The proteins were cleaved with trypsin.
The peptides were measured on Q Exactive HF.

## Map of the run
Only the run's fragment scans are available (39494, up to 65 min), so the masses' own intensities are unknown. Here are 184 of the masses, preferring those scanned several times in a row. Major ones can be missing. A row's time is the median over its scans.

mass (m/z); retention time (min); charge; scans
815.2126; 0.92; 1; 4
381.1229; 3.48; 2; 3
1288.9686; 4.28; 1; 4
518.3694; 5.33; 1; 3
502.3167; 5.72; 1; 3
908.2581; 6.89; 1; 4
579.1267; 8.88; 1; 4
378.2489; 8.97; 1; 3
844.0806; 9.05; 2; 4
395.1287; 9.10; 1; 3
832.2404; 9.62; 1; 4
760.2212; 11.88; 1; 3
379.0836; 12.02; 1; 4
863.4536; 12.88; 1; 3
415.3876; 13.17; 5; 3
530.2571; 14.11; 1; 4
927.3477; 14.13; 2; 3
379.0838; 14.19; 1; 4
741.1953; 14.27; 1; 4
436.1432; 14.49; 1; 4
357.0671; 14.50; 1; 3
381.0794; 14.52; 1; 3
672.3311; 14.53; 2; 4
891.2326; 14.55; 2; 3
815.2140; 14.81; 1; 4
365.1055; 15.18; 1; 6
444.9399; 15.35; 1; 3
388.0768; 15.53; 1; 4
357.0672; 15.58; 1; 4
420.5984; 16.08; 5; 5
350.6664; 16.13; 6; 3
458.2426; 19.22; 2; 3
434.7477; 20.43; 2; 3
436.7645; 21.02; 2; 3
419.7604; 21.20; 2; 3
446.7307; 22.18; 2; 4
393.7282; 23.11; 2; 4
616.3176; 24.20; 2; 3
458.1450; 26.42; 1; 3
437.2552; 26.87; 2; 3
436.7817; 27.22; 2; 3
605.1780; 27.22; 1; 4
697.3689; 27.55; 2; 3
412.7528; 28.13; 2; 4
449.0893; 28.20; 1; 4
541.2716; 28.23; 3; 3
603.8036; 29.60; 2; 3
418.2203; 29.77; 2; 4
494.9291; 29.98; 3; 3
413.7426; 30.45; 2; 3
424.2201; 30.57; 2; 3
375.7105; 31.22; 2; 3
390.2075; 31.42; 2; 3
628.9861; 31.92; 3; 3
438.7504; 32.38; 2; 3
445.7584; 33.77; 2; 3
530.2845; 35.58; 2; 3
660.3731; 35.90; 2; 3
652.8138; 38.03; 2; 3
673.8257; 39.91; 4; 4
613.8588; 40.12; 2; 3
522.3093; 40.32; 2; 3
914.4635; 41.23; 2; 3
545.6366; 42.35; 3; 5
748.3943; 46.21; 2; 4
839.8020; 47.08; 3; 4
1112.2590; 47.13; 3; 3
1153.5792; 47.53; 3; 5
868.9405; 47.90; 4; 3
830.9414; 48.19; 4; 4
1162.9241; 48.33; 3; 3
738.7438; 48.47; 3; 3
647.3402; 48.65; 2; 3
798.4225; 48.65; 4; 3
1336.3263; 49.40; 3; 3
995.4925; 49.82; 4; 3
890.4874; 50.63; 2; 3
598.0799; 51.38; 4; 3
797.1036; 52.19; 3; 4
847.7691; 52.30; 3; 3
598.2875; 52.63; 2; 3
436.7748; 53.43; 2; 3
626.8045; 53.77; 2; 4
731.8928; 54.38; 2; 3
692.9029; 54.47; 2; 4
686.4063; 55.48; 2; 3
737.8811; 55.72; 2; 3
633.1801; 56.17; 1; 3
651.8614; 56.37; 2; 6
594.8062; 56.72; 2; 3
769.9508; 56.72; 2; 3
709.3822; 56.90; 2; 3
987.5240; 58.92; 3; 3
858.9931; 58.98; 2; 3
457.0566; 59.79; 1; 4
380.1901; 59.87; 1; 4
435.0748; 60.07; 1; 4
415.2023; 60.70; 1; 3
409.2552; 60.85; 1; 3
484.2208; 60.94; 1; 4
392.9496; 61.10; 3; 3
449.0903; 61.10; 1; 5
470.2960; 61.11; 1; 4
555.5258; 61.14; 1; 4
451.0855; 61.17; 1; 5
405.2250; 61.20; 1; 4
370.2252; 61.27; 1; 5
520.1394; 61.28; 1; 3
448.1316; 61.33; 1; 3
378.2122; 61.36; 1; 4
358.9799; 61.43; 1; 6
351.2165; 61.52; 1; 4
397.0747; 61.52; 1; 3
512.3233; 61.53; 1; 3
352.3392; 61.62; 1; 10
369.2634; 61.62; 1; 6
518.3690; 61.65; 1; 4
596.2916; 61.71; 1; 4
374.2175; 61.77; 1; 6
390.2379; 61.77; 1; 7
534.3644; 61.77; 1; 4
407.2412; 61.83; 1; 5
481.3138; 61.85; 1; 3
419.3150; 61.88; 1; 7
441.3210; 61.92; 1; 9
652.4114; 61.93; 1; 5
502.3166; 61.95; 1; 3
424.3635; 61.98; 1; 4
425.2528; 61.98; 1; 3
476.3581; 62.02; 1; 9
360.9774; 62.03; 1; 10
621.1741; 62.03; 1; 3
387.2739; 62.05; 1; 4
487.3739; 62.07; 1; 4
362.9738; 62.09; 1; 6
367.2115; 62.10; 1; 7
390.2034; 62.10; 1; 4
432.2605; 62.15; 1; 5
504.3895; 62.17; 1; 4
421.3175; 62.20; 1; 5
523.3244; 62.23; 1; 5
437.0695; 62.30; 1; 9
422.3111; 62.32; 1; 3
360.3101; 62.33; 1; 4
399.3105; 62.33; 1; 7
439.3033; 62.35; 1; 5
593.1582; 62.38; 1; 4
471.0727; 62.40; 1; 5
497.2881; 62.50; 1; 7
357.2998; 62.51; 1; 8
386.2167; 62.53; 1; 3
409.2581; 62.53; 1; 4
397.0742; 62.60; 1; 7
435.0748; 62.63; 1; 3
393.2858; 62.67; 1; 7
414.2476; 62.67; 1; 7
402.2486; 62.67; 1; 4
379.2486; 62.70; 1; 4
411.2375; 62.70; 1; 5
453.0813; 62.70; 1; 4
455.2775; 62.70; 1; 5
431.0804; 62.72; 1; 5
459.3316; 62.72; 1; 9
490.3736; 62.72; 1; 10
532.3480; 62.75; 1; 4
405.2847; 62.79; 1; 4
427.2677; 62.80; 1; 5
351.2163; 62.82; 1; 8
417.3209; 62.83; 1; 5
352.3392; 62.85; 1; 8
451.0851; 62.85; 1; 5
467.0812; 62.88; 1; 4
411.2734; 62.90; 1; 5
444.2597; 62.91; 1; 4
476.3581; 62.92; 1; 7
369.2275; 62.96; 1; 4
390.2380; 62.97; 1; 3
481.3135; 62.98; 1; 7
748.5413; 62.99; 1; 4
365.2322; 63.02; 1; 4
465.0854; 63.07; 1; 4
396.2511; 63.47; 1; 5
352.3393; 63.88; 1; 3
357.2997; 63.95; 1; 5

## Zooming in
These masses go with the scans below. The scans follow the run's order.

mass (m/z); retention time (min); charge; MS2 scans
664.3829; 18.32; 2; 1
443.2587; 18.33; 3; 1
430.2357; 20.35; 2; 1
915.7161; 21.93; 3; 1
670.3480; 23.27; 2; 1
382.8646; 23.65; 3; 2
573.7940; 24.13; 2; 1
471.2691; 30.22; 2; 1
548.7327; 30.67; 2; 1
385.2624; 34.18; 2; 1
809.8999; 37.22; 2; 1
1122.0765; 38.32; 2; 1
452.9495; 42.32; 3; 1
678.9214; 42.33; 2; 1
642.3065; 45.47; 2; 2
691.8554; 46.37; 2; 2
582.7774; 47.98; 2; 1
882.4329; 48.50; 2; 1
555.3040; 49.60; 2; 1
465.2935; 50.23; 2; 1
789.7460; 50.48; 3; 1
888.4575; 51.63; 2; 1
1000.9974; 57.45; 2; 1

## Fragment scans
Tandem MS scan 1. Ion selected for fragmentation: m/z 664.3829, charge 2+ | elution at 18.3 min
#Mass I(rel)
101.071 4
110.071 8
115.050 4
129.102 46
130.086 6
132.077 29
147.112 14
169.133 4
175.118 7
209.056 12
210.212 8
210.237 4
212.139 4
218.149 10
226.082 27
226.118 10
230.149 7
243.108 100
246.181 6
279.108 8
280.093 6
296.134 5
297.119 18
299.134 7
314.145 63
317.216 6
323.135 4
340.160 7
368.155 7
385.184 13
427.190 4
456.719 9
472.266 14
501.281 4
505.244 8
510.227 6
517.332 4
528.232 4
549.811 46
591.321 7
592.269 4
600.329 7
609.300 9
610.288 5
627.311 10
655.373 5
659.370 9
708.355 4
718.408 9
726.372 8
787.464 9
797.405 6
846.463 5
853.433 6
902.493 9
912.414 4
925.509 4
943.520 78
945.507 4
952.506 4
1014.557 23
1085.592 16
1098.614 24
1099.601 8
Fragment assignments: y1 +K = 147.11, y2 +V = 246.18, y7 = 659.37, y8 +K = 787.46, y9 +D = 902.49, y10^2 +V = 501.28, y11 +P = 1098.61, y11^2 = 549.81, y12^2 +T = 600.33, b2 +KT = 230.15, b12^2 = 591.32, y1-H2O = 129.10, y1-NH3 = 130.09, b2-H2O = 212.14, prec-H2O^2 = 655.37
Candidate: KTPVDKGGIGEVK
Est. probability: 0.99
Another precursor seems to contribute: NQAAPQNSTVVAK, charge 2, m/z 664.35; its peaks: y2 = 218.15, b2 = 243.11, b3 = 314.15, y3 = 317.22, b4 = 385.18, y5 = 517.33, b6 = 610.29, y7 = 718.41, y8 = 846.46, b9 = 912.41, y9 = 943.52, y10 = 1014.56, y11 = 1085.59

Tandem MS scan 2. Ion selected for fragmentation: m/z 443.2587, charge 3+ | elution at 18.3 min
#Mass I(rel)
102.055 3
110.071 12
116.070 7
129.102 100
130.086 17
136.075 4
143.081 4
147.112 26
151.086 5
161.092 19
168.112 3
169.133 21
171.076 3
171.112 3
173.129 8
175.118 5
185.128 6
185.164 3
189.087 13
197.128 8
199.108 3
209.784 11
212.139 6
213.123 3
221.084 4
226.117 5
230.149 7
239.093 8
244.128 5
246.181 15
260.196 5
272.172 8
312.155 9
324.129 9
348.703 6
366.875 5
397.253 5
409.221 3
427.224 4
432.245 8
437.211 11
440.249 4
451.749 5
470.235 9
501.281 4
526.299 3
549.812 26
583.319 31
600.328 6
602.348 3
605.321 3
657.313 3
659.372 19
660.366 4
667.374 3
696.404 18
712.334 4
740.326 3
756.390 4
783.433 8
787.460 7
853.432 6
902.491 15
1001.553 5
The same neutral mass as scan 1, at another charge and at about the same time. Shared peaks include scan 1's y1, y2, y7, y8, y9, y10^2, y11^2 and y12^2.
Fragment assignments: y1 +K = 147.11, y2 +V = 246.18, y4 +GE = 432.25, y6 +GI = 602.35, y7 +G = 659.37, y8 +K = 787.46, y9 +D = 902.49, y9^2 = 451.75, y10 +V = 1001.55, y10^2 = 501.28, y11^2 +P = 549.81, y11^3 = 366.88, y12^2 +T = 600.33, b2 +KT = 230.15, b8 = 783.43, y1-H2O = 129.10, y1-NH3 = 130.09, b2-H2O = 212.14, b2-NH3 = 213.12, b9-NH3^2 = 440.25, int PVD = 312.16, Imm-E = 102.06
Candidate: KTPVDKGGIGEVK
Est. probability: 0.99

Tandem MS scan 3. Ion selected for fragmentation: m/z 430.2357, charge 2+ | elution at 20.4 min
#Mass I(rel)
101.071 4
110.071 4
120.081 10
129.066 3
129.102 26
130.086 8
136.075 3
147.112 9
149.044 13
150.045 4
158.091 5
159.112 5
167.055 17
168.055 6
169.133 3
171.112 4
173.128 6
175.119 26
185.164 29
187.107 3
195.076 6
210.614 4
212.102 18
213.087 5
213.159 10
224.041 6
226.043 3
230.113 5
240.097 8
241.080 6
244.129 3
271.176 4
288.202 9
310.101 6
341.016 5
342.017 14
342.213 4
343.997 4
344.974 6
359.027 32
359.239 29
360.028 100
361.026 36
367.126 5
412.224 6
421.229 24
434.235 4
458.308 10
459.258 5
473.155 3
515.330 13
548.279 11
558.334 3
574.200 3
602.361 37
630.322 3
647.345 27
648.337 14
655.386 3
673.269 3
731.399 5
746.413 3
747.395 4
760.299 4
Fragment assignments: y1 +R = 175.12, y2 +L = 288.20, y3 +A = 359.24, y4 +V = 458.31, y5 +G = 515.33, y6 +S = 602.36, y7 +E = 731.40, y1-NH3 = 158.09, y2-NH3 = 271.18, y3-NH3 = 342.21, b2-H2O = 240.10, b2-NH3 = 241.08, a1 = 101.07, a2 = 230.11, prec-H2O^2 = 421.23, int SGV = 244.13
Candidate: QESGVALR
Est. probability: 0.99
Another precursor seems to contribute: LVVNSATR, charge 2, m/z 430.25; its peaks: b2 = 213.16, y4 = 434.24, y5 = 548.28, y6 = 647.35, y7 = 746.41

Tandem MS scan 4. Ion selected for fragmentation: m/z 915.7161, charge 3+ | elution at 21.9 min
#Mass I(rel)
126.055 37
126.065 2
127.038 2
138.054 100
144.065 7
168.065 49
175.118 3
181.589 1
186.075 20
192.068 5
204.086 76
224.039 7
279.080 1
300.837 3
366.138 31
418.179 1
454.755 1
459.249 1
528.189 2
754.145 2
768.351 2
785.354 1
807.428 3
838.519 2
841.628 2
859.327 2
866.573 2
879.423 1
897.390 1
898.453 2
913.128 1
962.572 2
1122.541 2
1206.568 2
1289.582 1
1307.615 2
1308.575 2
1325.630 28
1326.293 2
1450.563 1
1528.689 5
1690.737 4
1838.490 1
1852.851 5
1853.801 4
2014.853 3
Fragment assignments: no assignments
Candidate: unidentified

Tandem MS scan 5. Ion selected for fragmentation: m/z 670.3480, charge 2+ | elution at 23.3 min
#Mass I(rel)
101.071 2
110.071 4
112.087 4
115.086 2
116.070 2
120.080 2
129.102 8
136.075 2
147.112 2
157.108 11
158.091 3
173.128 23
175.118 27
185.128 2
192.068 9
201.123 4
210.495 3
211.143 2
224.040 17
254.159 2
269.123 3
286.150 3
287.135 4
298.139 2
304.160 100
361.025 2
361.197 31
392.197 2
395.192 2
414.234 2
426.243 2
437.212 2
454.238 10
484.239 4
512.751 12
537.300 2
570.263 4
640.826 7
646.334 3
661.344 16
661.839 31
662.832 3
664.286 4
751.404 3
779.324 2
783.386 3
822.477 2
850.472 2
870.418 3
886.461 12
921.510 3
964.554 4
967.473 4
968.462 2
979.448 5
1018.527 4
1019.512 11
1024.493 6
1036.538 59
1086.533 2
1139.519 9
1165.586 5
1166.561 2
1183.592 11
Fragment assignments: y1 +R = 175.12, y2 +E = 304.16, y8 = 886.46, y10 +AE = 1086.53, y11 +P = 1183.59, b2 +RP = 254.16, b4 +AE = 454.24, b7 +PLS = 751.40, b8 +V = 850.47, b9 +A = 921.51, b10 +D = 1036.54, b11 +E = 1165.59, y1-H2O = 157.11, y1-NH3 = 158.09, y2-H2O = 286.15, y2-NH3 = 287.14, y11-NH3 = 1166.56, b4-NH3 = 437.21, b10-H2O = 1018.53, b10-NH3 = 1019.51, a4 = 426.24, a8 = 822.48, prec-H2O^2 = 661.34, prec-NH3^2 = 661.84, int LS-CO = 173.13, int LS = 201.12, int PL = 211.14, int PAE = 298.14, int PAEP = 395.19, Imm-R-NH3 = 112.09
Candidate: RPAEPLSVADER
Est. probability: 0.90

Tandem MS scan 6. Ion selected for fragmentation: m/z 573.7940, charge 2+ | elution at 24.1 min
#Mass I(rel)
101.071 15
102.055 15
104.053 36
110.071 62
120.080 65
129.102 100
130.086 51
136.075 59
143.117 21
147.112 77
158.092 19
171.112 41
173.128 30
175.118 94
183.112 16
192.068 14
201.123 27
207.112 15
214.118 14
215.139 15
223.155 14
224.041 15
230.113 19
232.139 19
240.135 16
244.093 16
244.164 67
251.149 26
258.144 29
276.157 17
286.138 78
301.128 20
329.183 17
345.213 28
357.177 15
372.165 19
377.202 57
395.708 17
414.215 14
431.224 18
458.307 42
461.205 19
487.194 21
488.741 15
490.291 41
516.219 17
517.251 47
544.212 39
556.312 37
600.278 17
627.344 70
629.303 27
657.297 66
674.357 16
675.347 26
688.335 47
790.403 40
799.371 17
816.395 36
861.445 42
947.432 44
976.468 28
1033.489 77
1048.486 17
Fragment assignments: y1 +K = 147.11, y2 +E = 276.16, y3 +T = 377.20, y4 +I = 490.29, y5 +H = 627.34, y6 +Y = 790.40, y6^2 = 395.71, y7 +A = 861.45, y7^2 = 431.22, y8 +D = 976.47, y8^2 = 488.74, y9 +G = 1033.49, y9^2 = 517.25, b2 +LG = 171.11, b3 +D = 286.14, b4 +A = 357.18, b6 +YH = 657.30, y1-H2O = 129.10, y1-NH3 = 130.09, a2 = 143.12, a3 = 258.14, a4 = 329.18, a6 = 629.30, int IT = 215.14, int HI-CO = 223.16, int GDA = 244.09, int HI = 251.15, int YH = 301.13, int AYH = 372.17, int YHI = 414.22, int DAYH = 487.19, Imm-E = 102.06, Imm-H = 110.07, Imm-Y = 136.08
Candidate: LGDAYHITEK
Est. probability: 0.99

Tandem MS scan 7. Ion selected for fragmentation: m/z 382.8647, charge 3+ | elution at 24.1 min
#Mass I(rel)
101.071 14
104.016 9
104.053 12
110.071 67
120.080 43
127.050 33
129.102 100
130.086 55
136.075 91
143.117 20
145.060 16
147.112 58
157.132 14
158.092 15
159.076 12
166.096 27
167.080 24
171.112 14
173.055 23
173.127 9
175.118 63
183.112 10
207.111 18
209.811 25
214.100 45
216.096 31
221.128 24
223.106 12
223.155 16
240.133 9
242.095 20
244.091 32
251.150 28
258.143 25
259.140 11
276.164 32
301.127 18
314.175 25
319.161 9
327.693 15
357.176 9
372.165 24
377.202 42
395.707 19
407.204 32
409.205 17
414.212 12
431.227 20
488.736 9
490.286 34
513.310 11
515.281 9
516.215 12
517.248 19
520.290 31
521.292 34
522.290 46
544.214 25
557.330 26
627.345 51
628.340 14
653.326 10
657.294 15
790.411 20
Same neutral mass as scan 6, in a different charge state and at about the same time. Shared peaks include scan 6's y3, y4, y5, y6, y6^2, y7^2, y8^2 and y9^2.
Fragment assignments: y1 +K = 147.11, y3 +TE = 377.20, y4 +I = 490.29, y5 +H = 627.35, y5^2 = 314.18, y6 +Y = 790.41, y6^2 = 395.71, y7^2 +A = 431.23, y8^2 +D = 488.74, y9^2 +G = 517.25, b2 +LG = 171.11, b4 +DA = 357.18, b6 +YH = 657.29, y1-H2O = 129.10, y1-NH3 = 130.09, a2 = 143.12, a3 = 258.14, int GDA = 244.09, int AYH = 372.17, int YHI = 414.21, Imm-H = 110.07, Imm-Y = 136.08
Candidate: LGDAYHITEK
Est. probability: 0.99

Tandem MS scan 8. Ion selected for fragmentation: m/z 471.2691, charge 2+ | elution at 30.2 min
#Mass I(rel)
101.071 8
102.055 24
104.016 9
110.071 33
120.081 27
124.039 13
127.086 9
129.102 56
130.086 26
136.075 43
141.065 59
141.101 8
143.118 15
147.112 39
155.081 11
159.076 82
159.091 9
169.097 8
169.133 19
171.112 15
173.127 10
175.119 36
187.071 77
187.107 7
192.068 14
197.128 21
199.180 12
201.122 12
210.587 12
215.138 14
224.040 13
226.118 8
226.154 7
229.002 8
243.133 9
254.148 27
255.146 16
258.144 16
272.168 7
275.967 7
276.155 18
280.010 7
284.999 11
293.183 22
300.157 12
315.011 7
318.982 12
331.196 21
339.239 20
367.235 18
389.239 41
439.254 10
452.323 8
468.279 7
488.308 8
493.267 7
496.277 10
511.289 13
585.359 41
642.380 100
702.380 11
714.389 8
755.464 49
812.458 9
Fragment assignments: y1 +K = 147.11, y2 +E = 276.16, y3 +L = 389.24, y4 +V = 488.31, y5 +P = 585.36, y5^2 = 293.18, y6 +G = 642.38, y7 +L = 755.46, b2 +GE = 187.07, b3 +L = 300.16, y1-H2O = 129.10, y1-NH3 = 130.09, y2-H2O = 258.14, a2 = 159.08, int GP-CO = 127.09, int LG-CO = 143.12, int GP = 155.08, int PV-CO = 169.13, int LG = 171.11, int PV = 197.13, int EL-CO = 215.14, int EL = 243.13, int GPV = 254.15, int LGPV = 367.24, int PVLE = 439.25, Imm-E = 102.06
Candidate: GELGPVLEK
Est. probability: 0.99

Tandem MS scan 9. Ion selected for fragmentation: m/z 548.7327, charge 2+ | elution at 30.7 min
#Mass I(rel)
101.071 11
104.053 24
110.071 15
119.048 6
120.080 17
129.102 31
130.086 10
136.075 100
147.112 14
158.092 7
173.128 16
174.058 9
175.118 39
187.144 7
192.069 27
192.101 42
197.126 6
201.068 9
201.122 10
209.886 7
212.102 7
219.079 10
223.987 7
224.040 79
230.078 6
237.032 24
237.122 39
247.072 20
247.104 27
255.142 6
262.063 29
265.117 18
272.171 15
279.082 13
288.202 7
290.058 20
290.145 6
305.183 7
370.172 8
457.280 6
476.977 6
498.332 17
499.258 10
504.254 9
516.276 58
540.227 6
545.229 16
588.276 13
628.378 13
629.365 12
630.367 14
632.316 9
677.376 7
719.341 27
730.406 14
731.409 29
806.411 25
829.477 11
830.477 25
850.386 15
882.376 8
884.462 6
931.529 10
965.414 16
Fragment assignments: y1 +R = 175.12, y2 +P = 272.17, y4 +MT = 504.25, y5 +Q = 632.32, y6 +S = 719.34, y7 +M = 850.39, y8 +D = 965.41, b2 +MD = 247.07, y1-NH3 = 158.09, y2-NH3 = 255.14, a2 = 219.08, Imm-Q = 101.07, Imm-M = 104.05
Candidate: MDMSQMTPR
Est. probability: 0.99

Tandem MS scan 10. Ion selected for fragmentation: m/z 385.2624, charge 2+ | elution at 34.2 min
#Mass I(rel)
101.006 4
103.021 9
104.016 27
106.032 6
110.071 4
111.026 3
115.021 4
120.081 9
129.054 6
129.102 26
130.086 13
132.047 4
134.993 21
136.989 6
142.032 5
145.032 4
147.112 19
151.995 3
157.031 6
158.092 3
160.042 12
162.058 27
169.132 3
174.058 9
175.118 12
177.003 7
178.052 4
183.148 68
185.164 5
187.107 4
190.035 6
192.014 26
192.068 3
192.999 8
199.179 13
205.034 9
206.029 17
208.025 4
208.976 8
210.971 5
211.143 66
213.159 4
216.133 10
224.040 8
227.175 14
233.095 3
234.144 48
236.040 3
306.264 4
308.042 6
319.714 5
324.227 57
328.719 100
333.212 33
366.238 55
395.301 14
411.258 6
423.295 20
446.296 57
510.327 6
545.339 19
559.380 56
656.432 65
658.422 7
Fragment assignments: y1 +K = 147.11, y2 +S = 234.14, y3 +V = 333.21, y4 +L = 446.30, y5 +L = 559.38, y6 +P = 656.43, y6^2 = 328.72, b2 +IP = 211.14, b3 +L = 324.23, y1-H2O = 129.10, y1-NH3 = 130.09, y2-H2O = 216.13, y6-H2O^2 = 319.71, a2 = 183.15, int LV-CO = 185.16, int VS = 187.11, int LL-CO = 199.18, int LV = 213.16, int LL = 227.18, int PLLV = 423.30, int PLLVS = 510.33
Candidate: IPLLVSK
Est. probability: 0.50
Lower-ranked matches: LPLLVSK [0.50]

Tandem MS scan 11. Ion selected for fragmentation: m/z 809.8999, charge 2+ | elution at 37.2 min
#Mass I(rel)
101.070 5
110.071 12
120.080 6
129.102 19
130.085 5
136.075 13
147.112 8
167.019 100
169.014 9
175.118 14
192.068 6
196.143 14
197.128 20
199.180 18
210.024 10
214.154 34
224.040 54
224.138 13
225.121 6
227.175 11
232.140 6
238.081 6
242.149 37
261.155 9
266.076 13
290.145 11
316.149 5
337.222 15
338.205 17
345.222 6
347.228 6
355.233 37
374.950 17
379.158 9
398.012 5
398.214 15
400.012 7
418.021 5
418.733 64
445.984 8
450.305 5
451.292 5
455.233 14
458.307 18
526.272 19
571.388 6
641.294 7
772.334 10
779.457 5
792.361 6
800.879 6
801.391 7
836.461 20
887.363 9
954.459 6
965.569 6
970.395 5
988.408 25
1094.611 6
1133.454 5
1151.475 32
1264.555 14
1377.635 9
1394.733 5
Fragment assignments: y1 +K = 147.11, y3 +GG = 261.16, y4 +H = 398.21, y5 +G = 455.23, y6 +A = 526.27, y7 +D = 641.29, y8 +M = 772.33, y9 +D = 887.36, y10 +T = 988.41, y11 +Y = 1151.48, y12 +L = 1264.56, y13 +L = 1377.64, b2 +QL = 242.15, b3 +L = 355.23, y1-H2O = 129.10, y1-NH3 = 130.09, y10-H2O = 970.40, y11-H2O = 1133.45, b2-H2O = 224.14, b2-NH3 = 225.12, b3-H2O = 337.22, b3-NH3 = 338.21, b4-H2O = 450.31, b4-NH3 = 451.29, a1 = 101.07, a2 = 214.15, int LL-CO = 199.18, int LL = 227.18, Imm-H = 110.07, Imm-Y = 136.08
Candidate: QLLLYTDMDAGHGGK
Est. probability: 0.99

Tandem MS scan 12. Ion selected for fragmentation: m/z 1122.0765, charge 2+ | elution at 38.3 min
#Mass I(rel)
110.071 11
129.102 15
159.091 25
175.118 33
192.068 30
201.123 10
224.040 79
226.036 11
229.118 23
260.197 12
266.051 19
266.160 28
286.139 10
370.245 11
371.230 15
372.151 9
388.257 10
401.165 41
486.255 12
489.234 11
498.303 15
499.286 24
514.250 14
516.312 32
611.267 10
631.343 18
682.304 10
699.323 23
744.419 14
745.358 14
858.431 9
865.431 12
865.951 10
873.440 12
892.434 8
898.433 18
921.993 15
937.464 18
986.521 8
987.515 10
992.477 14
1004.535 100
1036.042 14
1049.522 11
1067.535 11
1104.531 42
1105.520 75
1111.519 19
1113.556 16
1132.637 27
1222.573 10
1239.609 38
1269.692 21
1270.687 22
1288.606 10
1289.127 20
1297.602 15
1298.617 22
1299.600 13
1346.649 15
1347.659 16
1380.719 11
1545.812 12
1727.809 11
Fragment assignments: y2 +IK = 260.20, y3 +Q = 388.26, y4 +Q = 516.31, y5 +D = 631.34, y6 +L = 744.42, y8 +PY = 1004.54, y9 +K = 1132.64, y10 +H = 1269.69, y15^2 = 921.99, y17^2 +ID = 1036.04, b3 +GDI = 286.14, b4 +D = 401.17, b5 +L = 514.25, b7 +NA = 699.32, b10 +FQH = 1111.52, b11 +K = 1239.61, b15 = 1727.81, b17^2 +QQ = 992.48, y1-H2O = 129.10, y3-H2O = 370.25, y3-NH3 = 371.23, y4-H2O = 498.30, y4-NH3 = 499.29, y8-H2O = 986.52, y8-NH3 = 987.52, y11-NH3 = 1380.72, b6-NH3 = 611.27, b7-NH3 = 682.30, b11-NH3 = 1222.57, a5 = 486.26, prec-NH3^2 = 1113.56, int DI-CO = 201.12, int DI = 229.12, int HK = 266.16, int DQQ = 372.15, int PYLD = 489.23, Imm-H = 110.07, y10 13C = 1270.69
Candidate: GDIDLNAFQHKPYLDQQIK
Est. probability: 0.99

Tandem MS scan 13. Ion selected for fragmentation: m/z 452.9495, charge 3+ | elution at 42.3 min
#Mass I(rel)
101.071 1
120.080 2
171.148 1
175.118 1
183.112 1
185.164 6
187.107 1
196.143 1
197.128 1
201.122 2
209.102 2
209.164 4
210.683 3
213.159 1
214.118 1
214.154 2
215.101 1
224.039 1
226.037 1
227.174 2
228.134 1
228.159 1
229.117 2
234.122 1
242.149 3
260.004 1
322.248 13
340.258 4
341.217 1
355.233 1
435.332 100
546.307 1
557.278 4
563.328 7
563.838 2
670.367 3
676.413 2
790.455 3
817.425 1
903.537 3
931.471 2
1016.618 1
Fragment assignments: y4 = 563.33, y5 +L = 676.41, y6 +N = 790.46, y7 +L = 903.54, y8 +L = 1016.62, b2 +VL = 213.16, b3 +Q = 341.22, y4-NH3 = 546.31, a2 = 185.16, Imm-Q = 101.07
Candidate: VLQLLNLPYRK
Est. probability: 0.90

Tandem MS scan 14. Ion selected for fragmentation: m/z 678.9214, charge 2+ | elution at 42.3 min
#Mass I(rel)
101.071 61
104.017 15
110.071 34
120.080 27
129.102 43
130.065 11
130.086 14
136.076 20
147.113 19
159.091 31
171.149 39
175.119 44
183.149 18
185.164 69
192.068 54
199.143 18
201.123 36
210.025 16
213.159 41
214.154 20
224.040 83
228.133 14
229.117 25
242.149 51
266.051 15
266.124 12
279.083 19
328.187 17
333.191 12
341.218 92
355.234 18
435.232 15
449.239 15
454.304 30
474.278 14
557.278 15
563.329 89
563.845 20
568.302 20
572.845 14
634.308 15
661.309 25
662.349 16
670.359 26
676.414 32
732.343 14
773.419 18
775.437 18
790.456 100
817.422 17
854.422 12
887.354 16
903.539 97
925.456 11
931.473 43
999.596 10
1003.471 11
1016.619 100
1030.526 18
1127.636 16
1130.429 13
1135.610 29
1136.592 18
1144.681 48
The same neutral mass as scan 13, at another charge and at about the same time. Recurring here: that scan's b2, b3, y4, y5, y6, y7 and y8.
Fragment assignments: y1 +K = 147.11, y4 +PYR = 563.33, y5 +L = 676.41, y6 +N = 790.46, y7 +L = 903.54, y8 +L = 1016.62, y9 +Q = 1144.68, y9^2 = 572.85, b2 +VL = 213.16, b3 +Q = 341.22, b4 +L = 454.30, y1-H2O = 129.10, y1-NH3 = 130.09, y8-NH3 = 999.60, a2 = 185.16, int LQ-CO = 214.15, int LN = 228.13, int LQ = 242.15, int LQL = 355.23, Imm-Q = 101.07, Imm-Y = 136.08
Candidate: VLQLLNLPYRK
Est. probability: 0.99
Another precursor seems to contribute: LDVVNFISHGTR, charge 2, m/z 679.36; its peaks: y1 = 175.12, b2 = 229.12, b3 = 328.19, y3 = 333.19, y5 = 557.28, y6 = 670.36, y8 = 931.47

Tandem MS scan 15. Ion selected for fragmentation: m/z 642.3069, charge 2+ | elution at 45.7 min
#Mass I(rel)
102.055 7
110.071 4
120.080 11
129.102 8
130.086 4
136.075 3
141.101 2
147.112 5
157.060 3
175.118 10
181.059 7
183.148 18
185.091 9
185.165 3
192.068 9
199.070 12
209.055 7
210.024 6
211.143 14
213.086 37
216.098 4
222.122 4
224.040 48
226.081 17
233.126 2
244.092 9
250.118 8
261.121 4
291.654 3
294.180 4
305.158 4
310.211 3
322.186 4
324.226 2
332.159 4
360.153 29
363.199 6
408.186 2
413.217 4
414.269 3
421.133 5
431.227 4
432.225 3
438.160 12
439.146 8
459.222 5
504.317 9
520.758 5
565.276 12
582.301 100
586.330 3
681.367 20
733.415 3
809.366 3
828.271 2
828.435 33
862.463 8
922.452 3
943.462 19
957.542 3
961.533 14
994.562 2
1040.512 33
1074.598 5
Fragment assignments: y1 +R = 175.12, y2 +F = 322.19, y4 +PY = 582.30, y5 +V = 681.37, y6 +F = 828.44, y7 +D = 943.46, y8 +P = 1040.51, y8^2 = 520.76, b2 +EN = 244.09, y2-NH3 = 305.16, y4-NH3 = 565.28, b2-H2O = 226.08, b4-H2O = 438.16, b4-NH3 = 439.15, a1 = 102.06, a2 = 216.10, int PD-CO = 185.09, int PD = 213.09, int PY-CO = 233.13, int PY = 261.12, int PDF = 360.15, int PYF = 408.19, int PDFV = 459.22, Imm-F = 120.08, Imm-Y = 136.08
Candidate: ENPDFVPYFR
Est. probability: 0.99

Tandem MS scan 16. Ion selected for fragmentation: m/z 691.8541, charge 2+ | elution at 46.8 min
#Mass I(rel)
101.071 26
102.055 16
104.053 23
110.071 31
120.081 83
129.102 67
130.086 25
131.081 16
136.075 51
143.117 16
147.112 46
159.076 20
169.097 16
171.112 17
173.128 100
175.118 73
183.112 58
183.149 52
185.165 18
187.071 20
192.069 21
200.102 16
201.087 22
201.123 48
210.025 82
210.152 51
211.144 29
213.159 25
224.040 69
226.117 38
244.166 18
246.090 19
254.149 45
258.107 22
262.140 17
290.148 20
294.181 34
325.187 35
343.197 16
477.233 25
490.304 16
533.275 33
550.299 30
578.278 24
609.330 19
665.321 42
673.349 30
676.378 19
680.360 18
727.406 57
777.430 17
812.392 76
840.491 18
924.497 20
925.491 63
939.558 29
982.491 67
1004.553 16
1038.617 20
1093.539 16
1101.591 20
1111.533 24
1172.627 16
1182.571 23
Fragment assignments: y1 +K = 147.11, y2 +F = 294.18, y4 +QQ = 550.30, y5 +D = 665.32, y6 +F = 812.39, y7 +L = 925.49, y8 +G = 982.49, y9 +E = 1111.53, y10 +A = 1182.57, b2 +LS = 201.12, y1-H2O = 129.10, y1-NH3 = 130.09, y4-NH3 = 533.28, y9-H2O = 1093.54, b2-H2O = 183.11, b3-H2O = 254.15, a2 = 173.13, a3 = 244.17, int AEG = 258.11, Imm-Q = 101.07, Imm-E = 102.06, Imm-F = 120.08
Candidate: LSAEGLFDQQFK
Est. probability: 0.99
Another precursor seems to contribute: GVSVVVLPGDVALR, charge 2, m/z 690.92; its peaks: y1 = 175.12, b4 = 343.20, y7 = 727.41, y8 = 840.49, y9 = 939.56

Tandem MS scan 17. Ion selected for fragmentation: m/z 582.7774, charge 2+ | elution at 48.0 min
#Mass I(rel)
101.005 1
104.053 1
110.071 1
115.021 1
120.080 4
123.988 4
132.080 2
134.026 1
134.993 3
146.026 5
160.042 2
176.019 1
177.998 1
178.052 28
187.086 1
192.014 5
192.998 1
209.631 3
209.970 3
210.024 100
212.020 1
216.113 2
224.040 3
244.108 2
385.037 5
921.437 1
Fragment assignments: y7 = 921.44, b2 +GW = 244.11, a2 = 216.11, Imm-H = 110.07, Imm-F = 120.08
Candidate: GWFDVFHEK
Est. probability: 0.60
Lower-ranked matches: anything else [0.40]

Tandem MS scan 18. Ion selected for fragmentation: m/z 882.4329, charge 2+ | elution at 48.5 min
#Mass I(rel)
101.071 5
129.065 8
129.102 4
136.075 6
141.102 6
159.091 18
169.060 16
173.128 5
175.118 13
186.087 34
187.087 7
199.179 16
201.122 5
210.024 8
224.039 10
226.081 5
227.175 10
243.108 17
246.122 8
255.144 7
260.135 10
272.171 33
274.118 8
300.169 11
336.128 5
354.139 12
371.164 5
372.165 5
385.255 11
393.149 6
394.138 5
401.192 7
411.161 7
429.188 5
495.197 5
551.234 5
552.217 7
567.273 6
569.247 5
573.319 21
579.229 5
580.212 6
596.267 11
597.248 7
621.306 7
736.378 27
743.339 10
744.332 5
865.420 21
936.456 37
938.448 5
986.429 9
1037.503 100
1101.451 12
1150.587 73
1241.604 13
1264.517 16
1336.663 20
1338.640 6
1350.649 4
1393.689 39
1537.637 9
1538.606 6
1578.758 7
Fragment assignments: y1 +R = 175.12, y2 +P = 272.17, y3 +L = 385.26, y5 +GM = 573.32, y6 +Y = 736.38, y7 +E = 865.42, y8 +A = 936.46, y9 +T = 1037.50, y10 +I = 1150.59, y11 +W = 1336.66, y12 +G = 1393.69, y14 +GQ = 1578.76, b2 +GQ = 186.09, b3 +G = 243.11, b4 +Q = 371.16, y2-NH3 = 255.14, b2-NH3 = 169.06, b3-NH3 = 226.08, b4-NH3 = 354.14, b5-NH3 = 411.16, int WI = 300.17, int QGW = 372.17, int GQGW = 429.19, Imm-Q = 101.07, Imm-Y = 136.08, Imm-W = 159.09
Candidate: GQGQGWITAEYGMLPR
Est. probability: 0.75
Lower-ranked matches: GQGQGWLTAEYGMLPR [0.25]

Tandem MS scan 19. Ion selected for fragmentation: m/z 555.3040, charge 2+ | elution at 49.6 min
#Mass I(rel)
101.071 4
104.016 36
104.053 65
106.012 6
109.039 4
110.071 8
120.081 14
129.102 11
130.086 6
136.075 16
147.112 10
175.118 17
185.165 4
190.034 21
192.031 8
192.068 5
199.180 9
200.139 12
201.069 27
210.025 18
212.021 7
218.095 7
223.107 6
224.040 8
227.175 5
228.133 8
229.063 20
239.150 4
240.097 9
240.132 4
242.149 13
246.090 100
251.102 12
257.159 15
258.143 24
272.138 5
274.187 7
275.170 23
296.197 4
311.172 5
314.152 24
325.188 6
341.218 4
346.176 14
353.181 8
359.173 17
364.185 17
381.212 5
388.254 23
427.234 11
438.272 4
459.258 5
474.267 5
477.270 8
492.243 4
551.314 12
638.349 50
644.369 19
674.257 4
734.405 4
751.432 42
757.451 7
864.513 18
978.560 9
Fragment assignments: y1 +K = 147.11, y2 +Q = 275.17, y3 +L = 388.25, y4 +Y = 551.31, y5 +S = 638.35, y6 +L = 751.43, y7 +I = 864.51, y8 +N = 978.56, b2 +MN = 246.09, b3 +I = 359.17, y1-H2O = 129.10, y1-NH3 = 130.09, y2-H2O = 257.16, y2-NH3 = 258.14, y6-NH3 = 734.41, b2-NH3 = 229.06, a2 = 218.10, int IL-CO = 199.18, int NI-CO = 200.14, int SY-CO = 223.11, int IL = 227.18, int NI = 228.13, int LQ = 242.15, int SY = 251.10, int NIL = 341.22, int LSY-H2O = 346.18, int LSY = 364.19, int ILSY = 477.27, int SYLQ = 492.24, Imm-Q = 101.07, Imm-M = 104.05, Imm-Y = 136.08
Candidate: MNILSYLQK
Est. probability: 0.99

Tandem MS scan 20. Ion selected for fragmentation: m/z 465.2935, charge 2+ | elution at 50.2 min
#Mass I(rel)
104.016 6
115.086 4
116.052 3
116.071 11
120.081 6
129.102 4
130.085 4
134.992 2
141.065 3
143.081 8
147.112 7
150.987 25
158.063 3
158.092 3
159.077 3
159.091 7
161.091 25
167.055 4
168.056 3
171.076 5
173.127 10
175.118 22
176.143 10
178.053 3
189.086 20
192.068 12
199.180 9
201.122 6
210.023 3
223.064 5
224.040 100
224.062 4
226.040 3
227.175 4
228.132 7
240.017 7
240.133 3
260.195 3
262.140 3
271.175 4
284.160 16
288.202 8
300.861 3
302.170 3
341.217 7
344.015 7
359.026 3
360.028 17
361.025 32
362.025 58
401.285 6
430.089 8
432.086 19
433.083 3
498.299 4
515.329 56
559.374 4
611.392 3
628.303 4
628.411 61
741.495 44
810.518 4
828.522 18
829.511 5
Fragment assignments: y1 +R = 175.12, y2 +L = 288.20, y4 +QV = 515.33, y5 +L = 628.41, y7 +VT = 828.52, b2 +TV = 201.12, b3 +T = 302.17, y1-NH3 = 158.09, y2-NH3 = 271.18, y4-NH3 = 498.30, y7-H2O = 810.52, b3-H2O = 284.16, a2 = 173.13, int LQV = 341.22
Candidate: TVTLQVLR
Est. probability: 0.99

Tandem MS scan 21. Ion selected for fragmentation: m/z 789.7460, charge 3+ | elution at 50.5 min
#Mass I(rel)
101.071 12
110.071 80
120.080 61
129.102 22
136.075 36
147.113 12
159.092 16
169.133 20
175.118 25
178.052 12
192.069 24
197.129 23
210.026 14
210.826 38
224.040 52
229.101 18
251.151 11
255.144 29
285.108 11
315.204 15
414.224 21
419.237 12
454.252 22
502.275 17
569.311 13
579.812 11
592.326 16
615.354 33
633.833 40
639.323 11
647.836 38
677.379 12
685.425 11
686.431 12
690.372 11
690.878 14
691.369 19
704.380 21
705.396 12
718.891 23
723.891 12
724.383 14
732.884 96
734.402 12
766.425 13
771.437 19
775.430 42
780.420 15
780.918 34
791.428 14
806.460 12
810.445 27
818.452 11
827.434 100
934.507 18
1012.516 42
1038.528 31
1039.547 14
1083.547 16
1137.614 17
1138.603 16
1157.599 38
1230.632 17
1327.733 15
Fragment assignments: y1 +R = 175.12, y4 +AQQ = 502.28, y5 +L = 615.35, y7 +PD = 827.43, y7^2 = 414.22, y9 +GQ = 1012.52, y10 +A = 1083.55, y11 +F = 1230.63, b7 = 810.45, b8^2 +P = 454.25, b9 +M = 1038.53, b10 +V = 1137.61, b10^2 = 569.31, y17-NH3^2 = 934.51, b11-H2O^2 = 633.83, Imm-Q = 101.07, Imm-F = 120.08
Candidate: DNRPLTLPMVFAGQPDLAQQR
Est. probability: 0.99

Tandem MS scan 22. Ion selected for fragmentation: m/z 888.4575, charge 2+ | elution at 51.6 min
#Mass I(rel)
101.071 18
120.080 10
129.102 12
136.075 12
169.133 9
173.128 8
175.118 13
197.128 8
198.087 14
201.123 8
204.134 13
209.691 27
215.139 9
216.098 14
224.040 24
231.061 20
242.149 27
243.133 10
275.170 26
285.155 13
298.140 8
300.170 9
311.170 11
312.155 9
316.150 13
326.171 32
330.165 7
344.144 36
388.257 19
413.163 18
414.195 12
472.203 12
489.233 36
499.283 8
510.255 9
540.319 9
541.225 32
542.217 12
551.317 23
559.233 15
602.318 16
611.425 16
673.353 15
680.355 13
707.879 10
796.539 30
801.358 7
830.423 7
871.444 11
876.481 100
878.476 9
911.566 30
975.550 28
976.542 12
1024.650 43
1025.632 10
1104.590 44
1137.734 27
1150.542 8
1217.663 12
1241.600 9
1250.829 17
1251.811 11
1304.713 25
Fragment assignments: y2 +GK = 204.13, y3 +A = 275.17, y4 +I = 388.26, y5 +Y = 551.32, y6 +E = 680.36, y8 +PV = 876.48, y9 +V = 975.55, y10 +E = 1104.59, y11 +I = 1217.66, y12 +S = 1304.71, b2 +DD = 231.06, b3 +I = 344.14, b4 +Q = 472.20, b5 +S = 559.23, b7 +IE = 801.36, y1-H2O = 129.10, y13-H2O^2 = 707.88, b5-H2O = 541.23, b5-NH3 = 542.22, a3 = 316.15, int VP-CO = 169.13, int SI-CO = 173.13, int VP = 197.13, int QS-H2O = 198.09, int SI = 201.12, int IE-CO = 215.14, int QS = 216.10, int IQ = 242.15, int IE = 243.13, int SIE-H2O = 312.16, int EVP = 326.17, int SIE = 330.17, int PVEY = 489.23, int PVEYI = 602.32, int PVEYIA = 673.35, Imm-Q = 101.07, Imm-Y = 136.08
Candidate: DDIQSIEVPVEYIAGK
Est. probability: 0.99

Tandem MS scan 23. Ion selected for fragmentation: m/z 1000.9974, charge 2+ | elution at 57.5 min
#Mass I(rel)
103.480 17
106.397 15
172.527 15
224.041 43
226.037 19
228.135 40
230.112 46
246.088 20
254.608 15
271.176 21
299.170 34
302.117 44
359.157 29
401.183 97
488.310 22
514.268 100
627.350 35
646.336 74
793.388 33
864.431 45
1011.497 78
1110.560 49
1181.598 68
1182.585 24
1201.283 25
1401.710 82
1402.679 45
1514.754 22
Fragment assignments: y6 = 646.34, y7 +F = 793.39, y8 +A = 864.43, y9 +F = 1011.50, y10 +V = 1110.56, y11 +A = 1181.60, y13 +GY = 1401.71, y14 +L = 1514.75, b2 +TQ = 230.11, b3 +E = 359.16, int QLG = 299.17
Candidate: TQEQLGYAVFAFPMSVGR
Est. probability: 0.99

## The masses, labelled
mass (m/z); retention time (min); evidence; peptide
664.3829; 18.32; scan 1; KTPVDKGGIGEVK
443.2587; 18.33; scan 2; KTPVDKGGIGEVK
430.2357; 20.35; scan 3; QESGVALR
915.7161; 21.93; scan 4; unknown
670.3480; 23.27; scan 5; RPAEPLSVADER
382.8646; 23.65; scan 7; LGDAYHITEK
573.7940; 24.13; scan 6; LGDAYHITEK
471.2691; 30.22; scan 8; GELGPVLEK
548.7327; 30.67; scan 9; MDMSQMTPR
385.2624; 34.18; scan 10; IPLLVSK (I or L uncertain)
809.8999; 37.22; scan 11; QLLLYTDMDAGHGGK
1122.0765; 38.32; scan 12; GDIDLNAFQHKPYLDQQIK
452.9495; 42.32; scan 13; VLQLLNLPYRK
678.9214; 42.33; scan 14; VLQLLNLPYRK
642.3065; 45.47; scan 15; ENPDFVPYFR
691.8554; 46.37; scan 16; LSAEGLFDQQFK
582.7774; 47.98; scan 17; GWFDVFHEK (uncertain)
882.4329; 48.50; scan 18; GQGQGWITAEYGMLPR (I or L uncertain)
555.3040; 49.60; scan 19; MNILSYLQK
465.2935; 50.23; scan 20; TVTLQVLR
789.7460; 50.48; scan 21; DNRPLTLPMVFAGQPDLAQQR
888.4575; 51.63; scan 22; DDIQSIEVPVEYIAGK
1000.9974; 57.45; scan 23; TQEQLGYAVFAFPMSVGR